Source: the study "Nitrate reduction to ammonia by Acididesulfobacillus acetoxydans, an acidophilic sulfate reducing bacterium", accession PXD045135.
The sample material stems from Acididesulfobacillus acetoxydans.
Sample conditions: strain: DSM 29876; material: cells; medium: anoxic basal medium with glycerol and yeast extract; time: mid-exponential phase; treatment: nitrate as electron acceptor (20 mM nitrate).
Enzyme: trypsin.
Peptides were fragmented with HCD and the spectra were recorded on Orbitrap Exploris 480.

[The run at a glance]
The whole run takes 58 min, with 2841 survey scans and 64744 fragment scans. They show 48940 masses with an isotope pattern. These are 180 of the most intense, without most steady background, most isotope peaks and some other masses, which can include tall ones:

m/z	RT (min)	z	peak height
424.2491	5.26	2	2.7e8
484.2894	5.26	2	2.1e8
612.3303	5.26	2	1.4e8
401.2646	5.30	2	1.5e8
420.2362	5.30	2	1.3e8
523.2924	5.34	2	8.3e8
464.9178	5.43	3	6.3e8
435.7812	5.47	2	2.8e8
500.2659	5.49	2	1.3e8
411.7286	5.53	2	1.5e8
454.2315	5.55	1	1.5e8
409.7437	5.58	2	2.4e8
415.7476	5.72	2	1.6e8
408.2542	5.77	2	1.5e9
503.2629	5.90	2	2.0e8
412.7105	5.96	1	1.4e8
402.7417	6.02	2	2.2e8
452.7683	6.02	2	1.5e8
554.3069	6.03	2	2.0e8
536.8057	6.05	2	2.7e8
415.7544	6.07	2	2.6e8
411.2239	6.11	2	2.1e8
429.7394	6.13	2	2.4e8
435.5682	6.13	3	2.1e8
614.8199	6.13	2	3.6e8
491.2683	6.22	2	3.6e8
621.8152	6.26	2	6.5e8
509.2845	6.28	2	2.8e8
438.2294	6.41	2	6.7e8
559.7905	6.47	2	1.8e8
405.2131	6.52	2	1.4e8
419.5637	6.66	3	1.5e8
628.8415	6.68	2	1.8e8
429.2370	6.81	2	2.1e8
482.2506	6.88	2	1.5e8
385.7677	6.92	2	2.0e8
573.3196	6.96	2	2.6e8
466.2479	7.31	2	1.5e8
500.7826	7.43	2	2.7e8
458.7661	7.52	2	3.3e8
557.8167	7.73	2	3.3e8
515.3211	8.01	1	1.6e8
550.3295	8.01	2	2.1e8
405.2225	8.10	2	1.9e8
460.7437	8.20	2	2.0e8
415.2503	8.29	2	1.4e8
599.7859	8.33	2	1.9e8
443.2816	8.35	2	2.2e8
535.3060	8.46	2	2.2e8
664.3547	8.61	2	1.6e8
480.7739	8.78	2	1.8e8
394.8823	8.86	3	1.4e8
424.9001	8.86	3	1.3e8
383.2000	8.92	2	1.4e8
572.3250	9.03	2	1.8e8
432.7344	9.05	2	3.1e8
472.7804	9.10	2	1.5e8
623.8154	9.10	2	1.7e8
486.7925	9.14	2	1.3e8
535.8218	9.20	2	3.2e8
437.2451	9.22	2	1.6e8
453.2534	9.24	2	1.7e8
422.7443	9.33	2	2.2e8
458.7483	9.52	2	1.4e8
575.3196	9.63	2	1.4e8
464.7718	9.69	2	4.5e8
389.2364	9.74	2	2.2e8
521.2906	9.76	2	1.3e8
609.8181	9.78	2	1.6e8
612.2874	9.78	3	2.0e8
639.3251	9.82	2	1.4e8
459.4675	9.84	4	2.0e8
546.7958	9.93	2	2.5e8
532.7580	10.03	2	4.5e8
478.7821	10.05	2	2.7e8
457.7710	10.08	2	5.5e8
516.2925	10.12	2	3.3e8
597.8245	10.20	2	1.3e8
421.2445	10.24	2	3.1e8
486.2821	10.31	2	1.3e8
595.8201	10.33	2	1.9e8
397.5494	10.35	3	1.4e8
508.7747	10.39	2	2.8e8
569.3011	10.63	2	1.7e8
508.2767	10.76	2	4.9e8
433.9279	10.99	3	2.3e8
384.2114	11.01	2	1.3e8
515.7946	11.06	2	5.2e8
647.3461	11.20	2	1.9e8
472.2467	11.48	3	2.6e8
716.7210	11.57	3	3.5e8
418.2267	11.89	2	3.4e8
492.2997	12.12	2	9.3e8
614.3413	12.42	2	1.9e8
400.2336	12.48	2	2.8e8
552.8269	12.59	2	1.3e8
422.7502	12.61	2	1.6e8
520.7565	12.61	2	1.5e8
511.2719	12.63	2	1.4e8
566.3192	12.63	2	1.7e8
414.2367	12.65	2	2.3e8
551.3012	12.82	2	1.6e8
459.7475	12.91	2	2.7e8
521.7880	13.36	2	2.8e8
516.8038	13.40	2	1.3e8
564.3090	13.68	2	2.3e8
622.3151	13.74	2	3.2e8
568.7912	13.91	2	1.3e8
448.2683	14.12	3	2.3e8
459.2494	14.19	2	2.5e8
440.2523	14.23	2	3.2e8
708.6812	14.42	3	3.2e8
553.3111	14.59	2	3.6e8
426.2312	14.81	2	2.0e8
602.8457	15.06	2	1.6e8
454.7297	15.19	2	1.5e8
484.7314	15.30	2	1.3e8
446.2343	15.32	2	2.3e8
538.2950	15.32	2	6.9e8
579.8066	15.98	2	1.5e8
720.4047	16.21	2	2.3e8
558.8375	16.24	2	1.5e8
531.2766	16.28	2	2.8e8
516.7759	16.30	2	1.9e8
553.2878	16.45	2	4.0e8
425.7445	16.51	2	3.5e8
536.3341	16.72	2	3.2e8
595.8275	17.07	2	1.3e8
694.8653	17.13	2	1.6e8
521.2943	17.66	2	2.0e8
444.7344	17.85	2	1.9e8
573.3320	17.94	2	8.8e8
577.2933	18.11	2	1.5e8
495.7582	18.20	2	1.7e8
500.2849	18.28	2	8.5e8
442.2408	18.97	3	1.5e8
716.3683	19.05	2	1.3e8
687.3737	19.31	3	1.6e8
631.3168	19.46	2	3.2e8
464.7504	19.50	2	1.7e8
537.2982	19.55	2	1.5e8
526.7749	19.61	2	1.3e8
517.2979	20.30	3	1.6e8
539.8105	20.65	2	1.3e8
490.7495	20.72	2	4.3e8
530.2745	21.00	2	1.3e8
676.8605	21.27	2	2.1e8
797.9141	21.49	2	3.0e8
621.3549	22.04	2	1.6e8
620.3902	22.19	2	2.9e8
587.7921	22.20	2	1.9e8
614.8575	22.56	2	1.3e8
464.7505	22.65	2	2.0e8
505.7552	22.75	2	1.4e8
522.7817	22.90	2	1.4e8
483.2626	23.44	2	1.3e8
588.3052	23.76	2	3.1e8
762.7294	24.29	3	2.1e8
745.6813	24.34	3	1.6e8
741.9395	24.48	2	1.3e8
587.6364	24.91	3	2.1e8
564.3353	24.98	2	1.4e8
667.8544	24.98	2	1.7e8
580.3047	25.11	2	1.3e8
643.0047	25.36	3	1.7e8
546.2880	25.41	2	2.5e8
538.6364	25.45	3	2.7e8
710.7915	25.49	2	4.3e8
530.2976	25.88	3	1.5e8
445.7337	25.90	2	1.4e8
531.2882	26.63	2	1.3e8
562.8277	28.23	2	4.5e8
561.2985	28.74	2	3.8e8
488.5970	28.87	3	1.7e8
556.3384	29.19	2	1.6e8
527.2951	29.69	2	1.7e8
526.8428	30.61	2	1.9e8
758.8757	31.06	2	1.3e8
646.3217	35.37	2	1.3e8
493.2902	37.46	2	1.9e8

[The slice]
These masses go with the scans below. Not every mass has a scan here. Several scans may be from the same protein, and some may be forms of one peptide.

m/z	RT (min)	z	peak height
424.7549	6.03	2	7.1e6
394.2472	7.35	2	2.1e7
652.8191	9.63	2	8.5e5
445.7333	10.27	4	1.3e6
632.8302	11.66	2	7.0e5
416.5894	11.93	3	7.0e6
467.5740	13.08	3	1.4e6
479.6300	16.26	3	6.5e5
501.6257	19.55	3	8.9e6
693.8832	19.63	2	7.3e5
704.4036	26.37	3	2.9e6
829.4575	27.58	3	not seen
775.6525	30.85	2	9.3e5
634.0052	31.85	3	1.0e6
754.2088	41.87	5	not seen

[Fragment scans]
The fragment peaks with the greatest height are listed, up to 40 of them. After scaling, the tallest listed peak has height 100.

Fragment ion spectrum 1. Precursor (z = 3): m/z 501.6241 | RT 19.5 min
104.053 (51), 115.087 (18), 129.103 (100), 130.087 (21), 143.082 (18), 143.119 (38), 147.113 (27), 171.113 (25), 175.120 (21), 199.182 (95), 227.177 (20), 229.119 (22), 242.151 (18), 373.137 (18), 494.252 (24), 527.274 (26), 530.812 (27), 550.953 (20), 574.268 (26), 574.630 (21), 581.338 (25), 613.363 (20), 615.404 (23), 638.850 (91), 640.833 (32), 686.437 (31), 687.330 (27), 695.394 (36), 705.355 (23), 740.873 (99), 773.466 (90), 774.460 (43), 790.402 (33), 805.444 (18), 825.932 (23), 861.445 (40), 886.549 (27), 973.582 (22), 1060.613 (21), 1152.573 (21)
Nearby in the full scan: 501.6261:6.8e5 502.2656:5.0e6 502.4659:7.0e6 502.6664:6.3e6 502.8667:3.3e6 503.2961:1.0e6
Call: IIDTSSLSAQALRK [very strong, 99%]
Source protein: RNase adapter protein RapZ [rapZ] (DEACI_0317, A0A8S0X315)
Explained peaks:
104.053 51 ?
115.087 18 ?
129.103 100 y1-18
130.087 21 y1-17
143.082 18 ?
143.119 38 ?
147.113 27 y1
171.113 25 ?
175.120 21 ?
199.182 95 a2
227.177 20 b2
229.119 22 internal-ID
242.151 18 ?
373.137 18 ?
494.252 24 ?
527.274 26 ?
530.812 27 y10^2+
550.953 20 ?
574.268 26 ?
574.630 21 ?
581.338 25 y11^2+
613.363 20 ?
615.404 23 y5
638.850 91 y12^2+
640.833 32 ?
686.437 31 y6
687.330 27 ?
695.394 36 y13^2+
705.355 23 ?
740.873 99 ?
773.466 90 y7
774.460 43 ?
790.402 33 ?
805.444 18 ?
825.932 23 ?
861.445 40 ?
886.549 27 y8
973.582 22 y9
1060.613 21 y10
1152.573 21 ?

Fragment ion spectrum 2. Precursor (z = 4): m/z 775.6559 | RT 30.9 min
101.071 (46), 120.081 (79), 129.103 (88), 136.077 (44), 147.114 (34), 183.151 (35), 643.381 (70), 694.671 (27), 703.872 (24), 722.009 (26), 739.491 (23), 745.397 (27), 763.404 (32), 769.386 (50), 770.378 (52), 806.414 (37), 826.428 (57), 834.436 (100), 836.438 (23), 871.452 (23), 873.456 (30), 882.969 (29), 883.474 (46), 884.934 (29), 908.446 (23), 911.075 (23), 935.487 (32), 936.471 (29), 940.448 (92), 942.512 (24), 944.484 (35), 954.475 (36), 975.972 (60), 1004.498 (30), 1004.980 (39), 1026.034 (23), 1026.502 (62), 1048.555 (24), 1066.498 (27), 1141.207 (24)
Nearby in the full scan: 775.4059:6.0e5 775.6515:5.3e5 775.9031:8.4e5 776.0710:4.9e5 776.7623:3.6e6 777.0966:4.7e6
Call: unidentified

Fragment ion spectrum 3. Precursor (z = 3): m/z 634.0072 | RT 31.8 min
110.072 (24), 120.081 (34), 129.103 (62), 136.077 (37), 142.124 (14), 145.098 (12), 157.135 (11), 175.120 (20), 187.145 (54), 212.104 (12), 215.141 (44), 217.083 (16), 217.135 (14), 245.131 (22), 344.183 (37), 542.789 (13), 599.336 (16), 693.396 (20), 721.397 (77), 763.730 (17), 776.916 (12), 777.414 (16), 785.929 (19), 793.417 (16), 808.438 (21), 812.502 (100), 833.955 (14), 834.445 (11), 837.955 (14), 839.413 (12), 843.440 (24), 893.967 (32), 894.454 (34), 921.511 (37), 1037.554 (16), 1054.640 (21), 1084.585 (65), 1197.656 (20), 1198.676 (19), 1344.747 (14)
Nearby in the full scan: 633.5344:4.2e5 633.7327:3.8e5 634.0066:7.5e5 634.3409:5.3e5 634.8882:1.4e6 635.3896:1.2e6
Call: ITDEPFIYLDKNYIR [very strong, 99%]
Source protein: Nicotinate phosphoribosyltransferase/nicotinate-nucleotide diphosphorylase (Carboxylating) (DEACI_1571, A0A8S0W2R7)
Explained peaks:
110.072 24 ?
120.081 34 imm(F)
129.103 62 ?
136.077 37 imm(Y)
142.124 14 ?
145.098 12 ?
157.135 11 ?
175.120 20 y1
187.145 54 a2
212.104 12 ?
215.141 44 b2
217.083 16 internal-TD
217.135 14 internal-PF-28
245.131 22 internal-PF
344.183 37 ?
542.789 13 y8^2+
599.336 16 y9^2+
693.396 20 y5
721.397 77 y11^2+
763.730 17 ?
776.916 12 y12-18^2+
777.414 16 y12-17^2+
785.929 19 y12^2+
793.417 16 ?
808.438 21 y6
812.502 100 ?
833.955 14 ?
834.445 11 y13-18^2+
837.955 14 ?
839.413 12 ?
843.440 24 y13^2+
893.967 32 y14^2+
894.454 34 ?
921.511 37 y7
1037.554 16 ?
1054.640 21 ?
1084.585 65 y8
1197.656 20 y9
1198.676 19 ?
1344.747 14 y10

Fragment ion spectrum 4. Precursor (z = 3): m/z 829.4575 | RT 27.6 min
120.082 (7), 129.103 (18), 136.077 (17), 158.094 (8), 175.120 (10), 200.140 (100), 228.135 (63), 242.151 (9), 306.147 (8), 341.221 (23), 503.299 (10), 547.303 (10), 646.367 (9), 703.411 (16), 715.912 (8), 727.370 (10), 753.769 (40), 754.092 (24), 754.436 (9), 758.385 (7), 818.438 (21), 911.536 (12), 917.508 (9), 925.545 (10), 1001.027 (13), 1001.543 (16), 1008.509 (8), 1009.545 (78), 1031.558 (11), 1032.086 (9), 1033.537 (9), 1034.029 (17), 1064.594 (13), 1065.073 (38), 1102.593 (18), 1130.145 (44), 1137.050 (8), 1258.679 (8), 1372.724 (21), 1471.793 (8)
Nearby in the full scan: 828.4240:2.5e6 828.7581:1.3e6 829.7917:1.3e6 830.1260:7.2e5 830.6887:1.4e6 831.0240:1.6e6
Call: NIIQPALQHVNGVANVDTVGGLTR [very strong, 99%]
Source protein: Acriflavin resistance protein (DEACI_0233, A0A8S0XUN3)
Explained peaks:
120.082 7 ?
129.103 18 ?
136.077 17 ?
158.094 8 y1-17
175.120 10 y1
200.140 100 a2
228.135 63 b2
242.151 9 internal-IQ
306.147 8 ?
341.221 23 b3
503.299 10 y5
547.303 10 internal-PALQH
646.367 9 internal-PALQHV
703.411 16 y7
715.912 8 ?
727.370 10 ?
753.769 40 ?
754.092 24 ?
754.436 9 ?
758.385 7 ?
818.438 21 y8
911.536 12 ?
917.508 9 y9
925.545 10 ?
1001.027 13 y20-17^2+
1001.543 16 ?
1008.509 8 ?
1009.545 78 y20^2+
1031.558 11 y10
1032.086 9 ?
1033.537 9 ?
1034.029 17 ?
1064.594 13 ?
1065.073 38 y21-17^2+
1102.593 18 y11
1130.145 44 ?
1137.050 8 ?
1258.679 8 y13
1372.724 21 y14
1471.793 8 y15

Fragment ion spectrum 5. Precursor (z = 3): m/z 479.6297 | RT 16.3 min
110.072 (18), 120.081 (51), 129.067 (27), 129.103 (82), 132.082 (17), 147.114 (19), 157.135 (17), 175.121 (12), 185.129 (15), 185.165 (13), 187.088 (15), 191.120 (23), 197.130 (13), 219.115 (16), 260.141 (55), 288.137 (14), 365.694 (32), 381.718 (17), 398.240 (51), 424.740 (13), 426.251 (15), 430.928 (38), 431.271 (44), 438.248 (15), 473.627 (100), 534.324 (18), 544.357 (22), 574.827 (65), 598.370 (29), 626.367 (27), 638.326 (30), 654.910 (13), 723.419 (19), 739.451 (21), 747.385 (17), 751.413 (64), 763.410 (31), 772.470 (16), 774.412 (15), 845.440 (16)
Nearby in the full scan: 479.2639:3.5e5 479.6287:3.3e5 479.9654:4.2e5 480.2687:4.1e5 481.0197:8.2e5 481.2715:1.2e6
Call: QLGRPIDIIQRK [very strong, 99%]
Source protein: Phosphate/phosphite/phosphonate ABC transporter, periplasmic binding protein (DEACI_0565, A0A8S0WNT0)
Explained peaks:
110.072 18 ?
120.081 51 ?
129.067 27 ?
129.103 82 y1-18
132.082 17 ?
147.114 19 y1
157.135 17 ?
175.121 12 ?
185.129 15 ?
185.165 13 ?
187.088 15 ?
191.120 23 ?
197.130 13 ?
219.115 16 ?
260.141 55 ?
288.137 14 ?
365.694 32 ?
381.718 17 b7-18^2+
398.240 51 ?
424.740 13 ?
426.251 15 ?
430.928 38 ?
431.271 44 y3
438.248 15 b4-17
473.627 100 precursor-18^3+
534.324 18 b5-18
544.357 22 y4
574.827 65 ?
598.370 29 y10^2+
626.367 27 ?
638.326 30 ?
654.910 13 y11^2+
723.419 19 ?
739.451 21 ?
747.385 17 ?
751.413 64 ?
763.410 31 b7-17
772.470 16 y6
774.412 15 ?
845.440 16 ?

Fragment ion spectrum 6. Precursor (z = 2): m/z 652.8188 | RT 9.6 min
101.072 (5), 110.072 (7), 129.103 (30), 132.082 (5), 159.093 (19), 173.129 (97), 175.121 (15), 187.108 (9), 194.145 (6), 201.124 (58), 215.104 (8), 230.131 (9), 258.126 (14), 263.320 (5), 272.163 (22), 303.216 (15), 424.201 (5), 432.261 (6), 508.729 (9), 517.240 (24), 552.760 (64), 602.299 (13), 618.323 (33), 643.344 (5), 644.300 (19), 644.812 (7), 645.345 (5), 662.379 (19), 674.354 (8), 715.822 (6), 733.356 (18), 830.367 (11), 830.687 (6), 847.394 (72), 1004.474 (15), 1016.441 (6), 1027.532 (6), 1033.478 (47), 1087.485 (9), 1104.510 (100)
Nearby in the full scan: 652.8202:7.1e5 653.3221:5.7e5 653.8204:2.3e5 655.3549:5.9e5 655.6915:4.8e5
Call: TVAWNDGEEKR [very strong, 99%]
Source protein: Sigma-E processing peptidase SpoIIGA (DEACI_0182, A0A8S0X118)
Explained peaks:
101.072 5 ?
110.072 7 ?
129.103 30 ?
132.082 5 ?
159.093 19 imm(W)
173.129 97 a2
175.121 15 y1
187.108 9 ?
194.145 6 ?
201.124 58 b2
215.104 8 ?
230.131 9 internal-AW-28
258.126 14 internal-AW
263.320 5 ?
272.163 22 b3
303.216 15 y2
424.201 5 y7^2+
432.261 6 y3
508.729 9 y8-17^2+
517.240 24 y8^2+
552.760 64 y9^2+
602.299 13 y10^2+
618.323 33 y5
643.344 5 ?
644.300 19 precursor-17^2+
644.812 7 ?
645.345 5 ?
662.379 19 ?
674.354 8 ?
715.822 6 ?
733.356 18 y6
830.367 11 y7-17
830.687 6 ?
847.394 72 y7
1004.474 15 ?
1016.441 6 y8-17
1027.532 6 ?
1033.478 47 y8
1087.485 9 y9-17
1104.510 100 y9

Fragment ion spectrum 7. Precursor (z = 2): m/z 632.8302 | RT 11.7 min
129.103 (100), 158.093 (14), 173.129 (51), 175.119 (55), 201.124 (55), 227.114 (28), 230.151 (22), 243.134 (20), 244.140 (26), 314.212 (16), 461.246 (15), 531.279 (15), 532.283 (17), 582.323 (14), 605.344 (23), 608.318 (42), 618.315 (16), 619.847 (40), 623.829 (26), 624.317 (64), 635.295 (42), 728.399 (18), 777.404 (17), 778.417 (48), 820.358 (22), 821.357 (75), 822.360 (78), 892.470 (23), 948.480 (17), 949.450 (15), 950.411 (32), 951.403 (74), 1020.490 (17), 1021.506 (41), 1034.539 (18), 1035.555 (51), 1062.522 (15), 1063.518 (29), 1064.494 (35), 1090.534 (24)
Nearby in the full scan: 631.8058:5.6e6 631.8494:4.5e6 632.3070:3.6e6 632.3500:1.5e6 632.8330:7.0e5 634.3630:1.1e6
Call: SRENGIFSGAAR [very strong, 99%]
Source protein: Nicotinate phosphoribosyltransferase/nicotinate-nucleotide diphosphorylase (Carboxylating) (DEACI_1571, A0A8S0W2R7)
Explained peaks:
129.103 100 ?
158.093 14 y1-17
173.129 51 ?
175.119 55 y1
201.124 55 ?
227.114 28 b2-17
230.151 22 ?
243.134 20 ?
244.140 26 b2
314.212 16 ?
461.246 15 y5
531.279 15 ?
532.283 17 ?
582.323 14 ?
605.344 23 ?
608.318 42 y6
618.315 16 ?
619.847 40 ?
623.829 26 precursor-18^2+
624.317 64 precursor-17^2+
635.295 42 ?
728.399 18 ?
777.404 17 ?
778.417 48 y8
820.358 22 ?
821.357 75 ?
822.360 78 ?
892.470 23 y9
948.480 17 ?
949.450 15 ?
950.411 32 ?
951.403 74 ?
1020.490 17 ?
1021.506 41 y10
1034.539 18 ?
1035.555 51 ?
1062.522 15 ?
1063.518 29 ?
1064.494 35 ?
1090.534 24 b11

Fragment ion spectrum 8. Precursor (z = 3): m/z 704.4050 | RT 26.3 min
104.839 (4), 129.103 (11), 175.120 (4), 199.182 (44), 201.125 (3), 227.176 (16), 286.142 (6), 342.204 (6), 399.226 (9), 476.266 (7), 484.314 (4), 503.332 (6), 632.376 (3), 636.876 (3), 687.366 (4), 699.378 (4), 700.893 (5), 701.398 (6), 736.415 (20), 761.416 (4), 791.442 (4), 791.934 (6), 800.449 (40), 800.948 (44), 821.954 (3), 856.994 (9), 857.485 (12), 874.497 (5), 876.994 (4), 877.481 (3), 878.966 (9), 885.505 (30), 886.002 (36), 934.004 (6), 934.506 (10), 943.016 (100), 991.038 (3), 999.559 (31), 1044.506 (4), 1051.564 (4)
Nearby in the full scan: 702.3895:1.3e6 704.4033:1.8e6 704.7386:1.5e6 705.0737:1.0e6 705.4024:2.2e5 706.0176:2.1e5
Call: ILDGIQAERLQLEELRSK [very strong, 99%]
Source protein: RNase adapter protein RapZ [rapZ] (DEACI_0317, A0A8S0X315)
Explained peaks:
104.839 4 ?
129.103 11 y1-18
175.120 4 ?
199.182 44 a2
201.125 3 ?
227.176 16 b2
286.142 6 internal-LDG
342.204 6 b3
399.226 9 b4
476.266 7 ?
484.314 4 ?
503.332 6 y4
632.376 3 y5
636.876 3 ?
687.366 4 ?
699.378 4 ?
700.893 5 y11^2+
701.398 6 y11^2+ isotope
736.415 20 y12^2+
761.416 4 y6
791.442 4 y13-18^2+
791.934 6 y13-17^2+
800.449 40 y13^2+
800.948 44 y13^2+ isotope
821.954 3 ?
856.994 9 y14^2+
857.485 12 y7-17
874.497 5 y7
876.994 4 y15-17^2+
877.481 3 ?
878.966 9 ?
885.505 30 y15^2+
886.002 36 y15^2+ isotope
934.004 6 y16-18^2+
934.506 10 y16-17^2+
943.016 100 y16^2+
991.038 3 y17-17^2+
999.559 31 y17^2+
1044.506 4 ?
1051.564 4 ?

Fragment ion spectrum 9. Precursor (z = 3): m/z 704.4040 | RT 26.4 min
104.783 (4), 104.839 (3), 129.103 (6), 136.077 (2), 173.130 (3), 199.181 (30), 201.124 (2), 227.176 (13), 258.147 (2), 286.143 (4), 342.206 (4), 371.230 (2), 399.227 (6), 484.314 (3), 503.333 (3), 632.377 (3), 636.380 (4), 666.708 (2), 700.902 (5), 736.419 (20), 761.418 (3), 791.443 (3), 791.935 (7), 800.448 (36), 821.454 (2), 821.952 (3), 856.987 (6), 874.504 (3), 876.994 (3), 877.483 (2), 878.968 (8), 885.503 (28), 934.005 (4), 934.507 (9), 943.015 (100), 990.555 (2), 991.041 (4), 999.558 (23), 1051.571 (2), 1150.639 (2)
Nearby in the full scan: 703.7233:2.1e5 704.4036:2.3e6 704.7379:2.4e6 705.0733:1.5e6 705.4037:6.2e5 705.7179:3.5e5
The same precursor as scan 8 and at about the same time. Shared peaks include scan 8's y7, y11^2+, y12^2+, y13^2+, y14^2+, y15^2+, y16^2+ and y17^2+.
Call: ILDGIQAERLQLEELRSK [very strong, 99%]
Source protein: RNase adapter protein RapZ [rapZ] (DEACI_0317, A0A8S0X315)
Explained peaks:
104.783 4 ?
104.839 3 ?
129.103 6 y1-18
136.077 2 ?
173.130 3 ?
199.181 30 a2
201.124 2 ?
227.176 13 b2
258.147 2 ?
286.143 4 internal-LDG
342.206 4 b3
371.230 2 a4
399.227 6 b4
484.314 3 ?
503.333 3 y4
632.377 3 y5
636.380 4 y10^2+
666.708 2 y17^3+
700.902 5 y11^2+
736.419 20 y12^2+
761.418 3 y6
791.443 3 y13-18^2+
791.935 7 y13-17^2+
800.448 36 y13^2+
821.454 2 ?
821.952 3 ?
856.987 6 y14^2+
874.504 3 y7
876.994 3 y15-17^2+
877.483 2 ?
878.968 8 ?
885.503 28 y15^2+
934.005 4 y16-18^2+
934.507 9 y16-17^2+
943.015 100 y16^2+
990.555 2 y17-18^2+
991.041 4 y17-17^2+
999.558 23 y17^2+
1051.571 2 ?
1150.639 2 ?

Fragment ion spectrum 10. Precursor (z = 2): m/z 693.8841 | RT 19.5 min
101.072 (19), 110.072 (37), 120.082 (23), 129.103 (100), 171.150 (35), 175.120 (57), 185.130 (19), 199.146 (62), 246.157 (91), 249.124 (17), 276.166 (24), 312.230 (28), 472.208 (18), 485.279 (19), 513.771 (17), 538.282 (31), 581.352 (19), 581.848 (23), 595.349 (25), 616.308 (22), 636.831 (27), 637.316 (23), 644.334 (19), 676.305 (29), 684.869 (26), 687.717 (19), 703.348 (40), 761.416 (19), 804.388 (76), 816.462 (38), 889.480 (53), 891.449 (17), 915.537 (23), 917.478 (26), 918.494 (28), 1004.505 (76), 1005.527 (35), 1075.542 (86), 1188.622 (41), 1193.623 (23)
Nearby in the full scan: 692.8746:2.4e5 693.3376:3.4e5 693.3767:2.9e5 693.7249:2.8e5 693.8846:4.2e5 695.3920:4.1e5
Call: VVLASITSPQESR [very strong, 99%]
Source protein: Phosphate/phosphite/phosphonate ABC transporter, periplasmic binding protein (DEACI_0565, A0A8S0WNT0)
Explained peaks:
101.072 19 imm(Q)
110.072 37 ?
120.082 23 ?
129.103 100 ?
171.150 35 a2
175.120 57 y1
185.130 19 internal-LA
199.146 62 b2
246.157 91 ?
249.124 17 ?
276.166 24 ?
312.230 28 b3
472.208 18 ?
485.279 19 ?
513.771 17 ?
538.282 31 y10^2+
581.352 19 ?
581.848 23 ?
595.349 25 ?
616.308 22 y5
636.831 27 ?
637.316 23 ?
644.334 19 ?
676.305 29 ?
684.869 26 ?
687.717 19 ?
703.348 40 y6
761.416 19 ?
804.388 76 y7
816.462 38 ?
889.480 53 ?
891.449 17 ?
915.537 23 ?
917.478 26 y8
918.494 28 ?
1004.505 76 y9
1005.527 35 ?
1075.542 86 y10
1188.622 41 y11
1193.623 23 ?

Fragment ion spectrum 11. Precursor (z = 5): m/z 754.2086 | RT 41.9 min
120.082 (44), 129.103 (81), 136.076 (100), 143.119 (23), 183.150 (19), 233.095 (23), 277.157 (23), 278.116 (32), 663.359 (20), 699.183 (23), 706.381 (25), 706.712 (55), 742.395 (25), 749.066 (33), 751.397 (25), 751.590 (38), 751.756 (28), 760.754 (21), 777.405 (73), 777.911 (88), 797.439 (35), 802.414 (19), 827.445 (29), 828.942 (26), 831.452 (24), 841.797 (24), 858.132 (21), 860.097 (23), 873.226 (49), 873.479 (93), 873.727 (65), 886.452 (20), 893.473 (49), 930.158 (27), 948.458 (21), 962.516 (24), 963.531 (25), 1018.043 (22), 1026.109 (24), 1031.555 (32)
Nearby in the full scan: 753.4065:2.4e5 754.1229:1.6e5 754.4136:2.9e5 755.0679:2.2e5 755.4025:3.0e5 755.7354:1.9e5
Call: none found

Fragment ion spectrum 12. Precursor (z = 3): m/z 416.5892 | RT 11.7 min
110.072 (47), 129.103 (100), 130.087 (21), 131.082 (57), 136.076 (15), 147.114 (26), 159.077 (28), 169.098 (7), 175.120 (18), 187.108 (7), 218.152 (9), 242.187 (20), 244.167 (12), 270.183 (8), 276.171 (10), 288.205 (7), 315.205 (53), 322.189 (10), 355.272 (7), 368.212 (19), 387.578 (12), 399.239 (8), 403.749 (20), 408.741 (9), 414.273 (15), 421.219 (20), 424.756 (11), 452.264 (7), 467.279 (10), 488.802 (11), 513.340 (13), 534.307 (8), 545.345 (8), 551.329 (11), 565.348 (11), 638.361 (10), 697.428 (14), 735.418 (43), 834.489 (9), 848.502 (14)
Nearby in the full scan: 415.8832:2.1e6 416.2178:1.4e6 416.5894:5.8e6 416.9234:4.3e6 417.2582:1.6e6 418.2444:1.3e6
Call: SALKLPSHVPAK [very strong, 99%]
Source protein: CRISPR-associated protein Cas10/Cmr2, subtype III-B (DEACI_0433, A0A8S0XCT3)
Explained peaks:
110.072 47 imm(H)
129.103 100 y1-18
130.087 21 y1-17
131.082 57 a2
136.076 15 ?
147.114 26 y1
159.077 28 b2
169.098 7 internal-PA
175.120 18 ?
187.108 7 ?
218.152 9 y2
242.187 20 internal-LK
244.167 12 a3
270.183 8 ?
276.171 10 y5^2+
288.205 7 ?
315.205 53 y3
322.189 10 ?
355.272 7 internal-LKL
368.212 19 y7^2+
387.578 12 y11^3+
399.239 8 ?
403.749 20 ?
408.741 9 b8-18^2+
414.273 15 y4
421.219 20 internal-PSHV
424.756 11 y8^2+
452.264 7 ?
467.279 10 b9^2+
488.802 11 y9^2+
513.340 13 b5
534.307 8 y5-17
545.345 8 y10^2+
551.329 11 y5
565.348 11 ?
638.361 10 y6
697.428 14 b7
735.418 43 y7
834.489 9 b8
848.502 14 y8

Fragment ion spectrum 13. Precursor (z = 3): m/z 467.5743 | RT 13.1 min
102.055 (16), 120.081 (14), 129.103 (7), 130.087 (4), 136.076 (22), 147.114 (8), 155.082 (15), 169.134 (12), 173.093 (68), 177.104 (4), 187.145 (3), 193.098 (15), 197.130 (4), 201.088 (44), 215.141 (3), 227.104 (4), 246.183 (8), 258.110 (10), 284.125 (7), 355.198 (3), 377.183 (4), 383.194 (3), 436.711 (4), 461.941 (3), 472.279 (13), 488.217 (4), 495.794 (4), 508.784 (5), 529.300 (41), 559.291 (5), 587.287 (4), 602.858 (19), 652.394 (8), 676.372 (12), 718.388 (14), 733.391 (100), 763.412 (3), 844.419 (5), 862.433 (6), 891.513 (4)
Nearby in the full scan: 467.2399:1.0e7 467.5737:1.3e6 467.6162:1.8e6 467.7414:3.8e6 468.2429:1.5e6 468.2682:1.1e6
Call: GYYANLGTEAGKR with an M+1 precursor [weak, 40%] or something unlisted [weak, 60%]
Source protein: HD/PDEase domain protein (DEACI_1804, A0A8S0WXT8), if the peptide is right
Explained peaks:
102.055 16 imm(E)
120.081 14 ?
129.103 7 ?
130.087 4 ?
136.076 22 imm(Y)
147.114 8 ?
155.082 15 ?
169.134 12 ?
173.093 68 ?
177.104 4 ?
187.145 3 ?
193.098 15 a2
197.130 4 ?
201.088 44 ?
215.141 3 ?
227.104 4 ?
246.183 8 ?
258.110 10 ?
284.125 7 ?
355.198 3 ?
377.183 4 ?
383.194 3 ?
436.711 4 ?
461.941 3 ?
472.279 13 ?
488.217 4 ?
495.794 4 ?
508.784 5 y10^2+
529.300 41 ?
559.291 5 ?
587.287 4 ?
602.858 19 ?
652.394 8 ?
676.372 12 ?
718.388 14 y7
733.391 100 ?
763.412 3 ?
844.419 5 ?
862.433 6 ?
891.513 4 ?

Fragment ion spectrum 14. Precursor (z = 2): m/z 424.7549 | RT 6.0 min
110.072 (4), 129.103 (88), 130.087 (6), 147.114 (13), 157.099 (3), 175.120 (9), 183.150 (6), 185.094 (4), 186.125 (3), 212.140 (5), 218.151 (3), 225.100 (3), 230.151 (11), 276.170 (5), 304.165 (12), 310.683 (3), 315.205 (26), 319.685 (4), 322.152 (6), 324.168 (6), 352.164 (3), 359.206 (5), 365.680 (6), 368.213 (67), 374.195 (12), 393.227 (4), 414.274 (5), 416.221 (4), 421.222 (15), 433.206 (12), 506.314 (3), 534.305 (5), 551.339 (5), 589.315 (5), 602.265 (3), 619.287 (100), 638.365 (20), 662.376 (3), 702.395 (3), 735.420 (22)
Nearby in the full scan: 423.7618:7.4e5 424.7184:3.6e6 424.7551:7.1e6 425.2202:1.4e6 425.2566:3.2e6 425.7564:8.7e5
Relative to scan 12, this peptide measures about 399.25 Da lighter. Shared peaks include scan 12's y1, y2, y3, y4, y5^2+, y6, y7 and y7^2+.
Call: LPSHVPAK [very strong, 99%]
Source protein: CRISPR-associated protein Cas10/Cmr2, subtype III-B (DEACI_0433, A0A8S0XCT3)
Explained peaks:
110.072 4 imm(H)
129.103 88 y1-18
130.087 6 y1-17
147.114 13 y1
157.099 3 ?
175.120 9 ?
183.150 6 a2
185.094 4 ?
186.125 3 ?
212.140 5 ?
218.151 3 y2
225.100 3 ?
230.151 11 ?
276.170 5 y5^2+
304.165 12 ?
310.683 3 y6-18^2+
315.205 26 y3
319.685 4 y6^2+
322.152 6 internal-PSH
324.168 6 internal-SHV
352.164 3 ?
359.206 5 y7-18^2+
365.680 6 ?
368.213 67 y7^2+
374.195 12 ?
393.227 4 ?
414.274 5 y4
416.221 4 ?
421.222 15 internal-PSHV
433.206 12 ?
506.314 3 a5
534.305 5 b5
551.339 5 ?
589.315 5 internal-PSHVPA
602.265 3 ?
619.287 100 ?
638.365 20 y6
662.376 3 ?
702.395 3 b7
735.420 22 y7

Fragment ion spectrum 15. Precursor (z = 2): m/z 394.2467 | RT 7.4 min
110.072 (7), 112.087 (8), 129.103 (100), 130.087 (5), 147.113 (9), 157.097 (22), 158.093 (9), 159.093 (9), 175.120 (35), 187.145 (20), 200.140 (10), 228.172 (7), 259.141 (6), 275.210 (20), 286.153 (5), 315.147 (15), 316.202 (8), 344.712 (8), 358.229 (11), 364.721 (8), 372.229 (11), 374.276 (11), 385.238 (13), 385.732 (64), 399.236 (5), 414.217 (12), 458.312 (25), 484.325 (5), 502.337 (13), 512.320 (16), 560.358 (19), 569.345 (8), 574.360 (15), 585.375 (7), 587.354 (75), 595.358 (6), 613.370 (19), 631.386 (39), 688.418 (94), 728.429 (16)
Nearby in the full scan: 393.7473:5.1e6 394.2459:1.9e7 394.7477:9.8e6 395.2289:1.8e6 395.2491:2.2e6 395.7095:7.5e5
Call: VGAWVKK [very strong, 99%]
Source protein: HD/PDEase domain protein (DEACI_1804, A0A8S0WXT8)
Explained peaks:
110.072 7 ?
112.087 8 ?
129.103 100 a2
130.087 5 y1-17
147.113 9 y1
157.097 22 b2
158.093 9 ?
159.093 9 imm(W)
175.120 35 ?
187.145 20 ?
200.140 10 a3
228.172 7 internal-VK
259.141 6 ?
275.210 20 y2
286.153 5 ?
315.147 15 internal-GAW
316.202 8 y5^2+
344.712 8 y6^2+
358.229 11 ?
364.721 8 ?
372.229 11 ?
374.276 11 y3
385.238 13 precursor-18^2+
385.732 64 precursor-17^2+
399.236 5 ?
414.217 12 b4
458.312 25 ?
484.325 5 ?
502.337 13 ?
512.320 16 ?
560.358 19 y4
569.345 8 ?
574.360 15 ?
585.375 7 ?
587.354 75 ?
595.358 6 ?
613.370 19 ?
631.386 39 y5
688.418 94 y6
728.429 16 ?

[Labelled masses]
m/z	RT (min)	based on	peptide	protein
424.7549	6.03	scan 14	LPSHVPAK	CRISPR-associated protein Cas10/Cmr2, subtype III-B (A0A8S0XCT3)
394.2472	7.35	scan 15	VGAWVKK	HD/PDEase domain protein (A0A8S0WXT8)
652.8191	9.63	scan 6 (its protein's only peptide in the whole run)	TVAWNDGEEKR	Sigma-E processing peptidase SpoIIGA (A0A8S0X118) (rests on one peptide)
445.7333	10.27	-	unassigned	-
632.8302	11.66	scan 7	SRENGIFSGAAR	Nicotinate phosphoribosyltransferase/nicotinate-nucleotide diphosphorylase (Carboxylating) (A0A8S0W2R7)
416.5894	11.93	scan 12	SALKLPSHVPAK	CRISPR-associated protein Cas10/Cmr2, subtype III-B (A0A8S0XCT3)
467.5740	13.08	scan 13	GYYANLGTEAGKR with an M+1 precursor (only a guess)	HD/PDEase domain protein (A0A8S0WXT8), if the peptide is right
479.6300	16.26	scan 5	QLGRPIDIIQRK	Phosphate/phosphite/phosphonate ABC transporter, periplasmic binding protein (A0A8S0WNT0)
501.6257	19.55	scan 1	IIDTSSLSAQALRK	RNase adapter protein RapZ [rapZ] (A0A8S0X315)
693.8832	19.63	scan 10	VVLASITSPQESR	Phosphate/phosphite/phosphonate ABC transporter, periplasmic binding protein (A0A8S0WNT0)
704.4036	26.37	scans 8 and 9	ILDGIQAERLQLEELRSK	RNase adapter protein RapZ [rapZ] (A0A8S0X315)
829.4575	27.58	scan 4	NIIQPALQHVNGVANVDTVGGLTR	Acriflavin resistance protein (A0A8S0XUN3)
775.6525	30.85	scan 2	unassigned	-
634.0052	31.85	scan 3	ITDEPFIYLDKNYIR	Nicotinate phosphoribosyltransferase/nicotinate-nucleotide diphosphorylase (Carboxylating) (A0A8S0W2R7)
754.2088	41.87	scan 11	unassigned	-

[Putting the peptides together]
- Scans 1, 8 and 9: 2 peptides of RNase adapter protein RapZ [rapZ] (DEACI_0317, A0A8S0X315). These scans cover residues 122-139 and 143-156 of its 296 residues.
- Scans 3 and 7: 2 peptides of Nicotinate phosphoribosyltransferase/nicotinate-nucleotide diphosphorylase (Carboxylating) (DEACI_1571, A0A8S0W2R7). These scans cover residues 22-33 and 133-147 of its 266 residues.
- Scans 5 and 10: 2 peptides of Phosphate/phosphite/phosphonate ABC transporter, periplasmic binding protein (DEACI_0565, A0A8S0WNT0). These scans cover residues 72-84 and 97-108 of its 326 residues.
- Scans 12 and 14: 2 peptides of CRISPR-associated protein Cas10/Cmr2, subtype III-B (DEACI_0433, A0A8S0XCT3). These scans cover residues 188-199 of its 592 residues.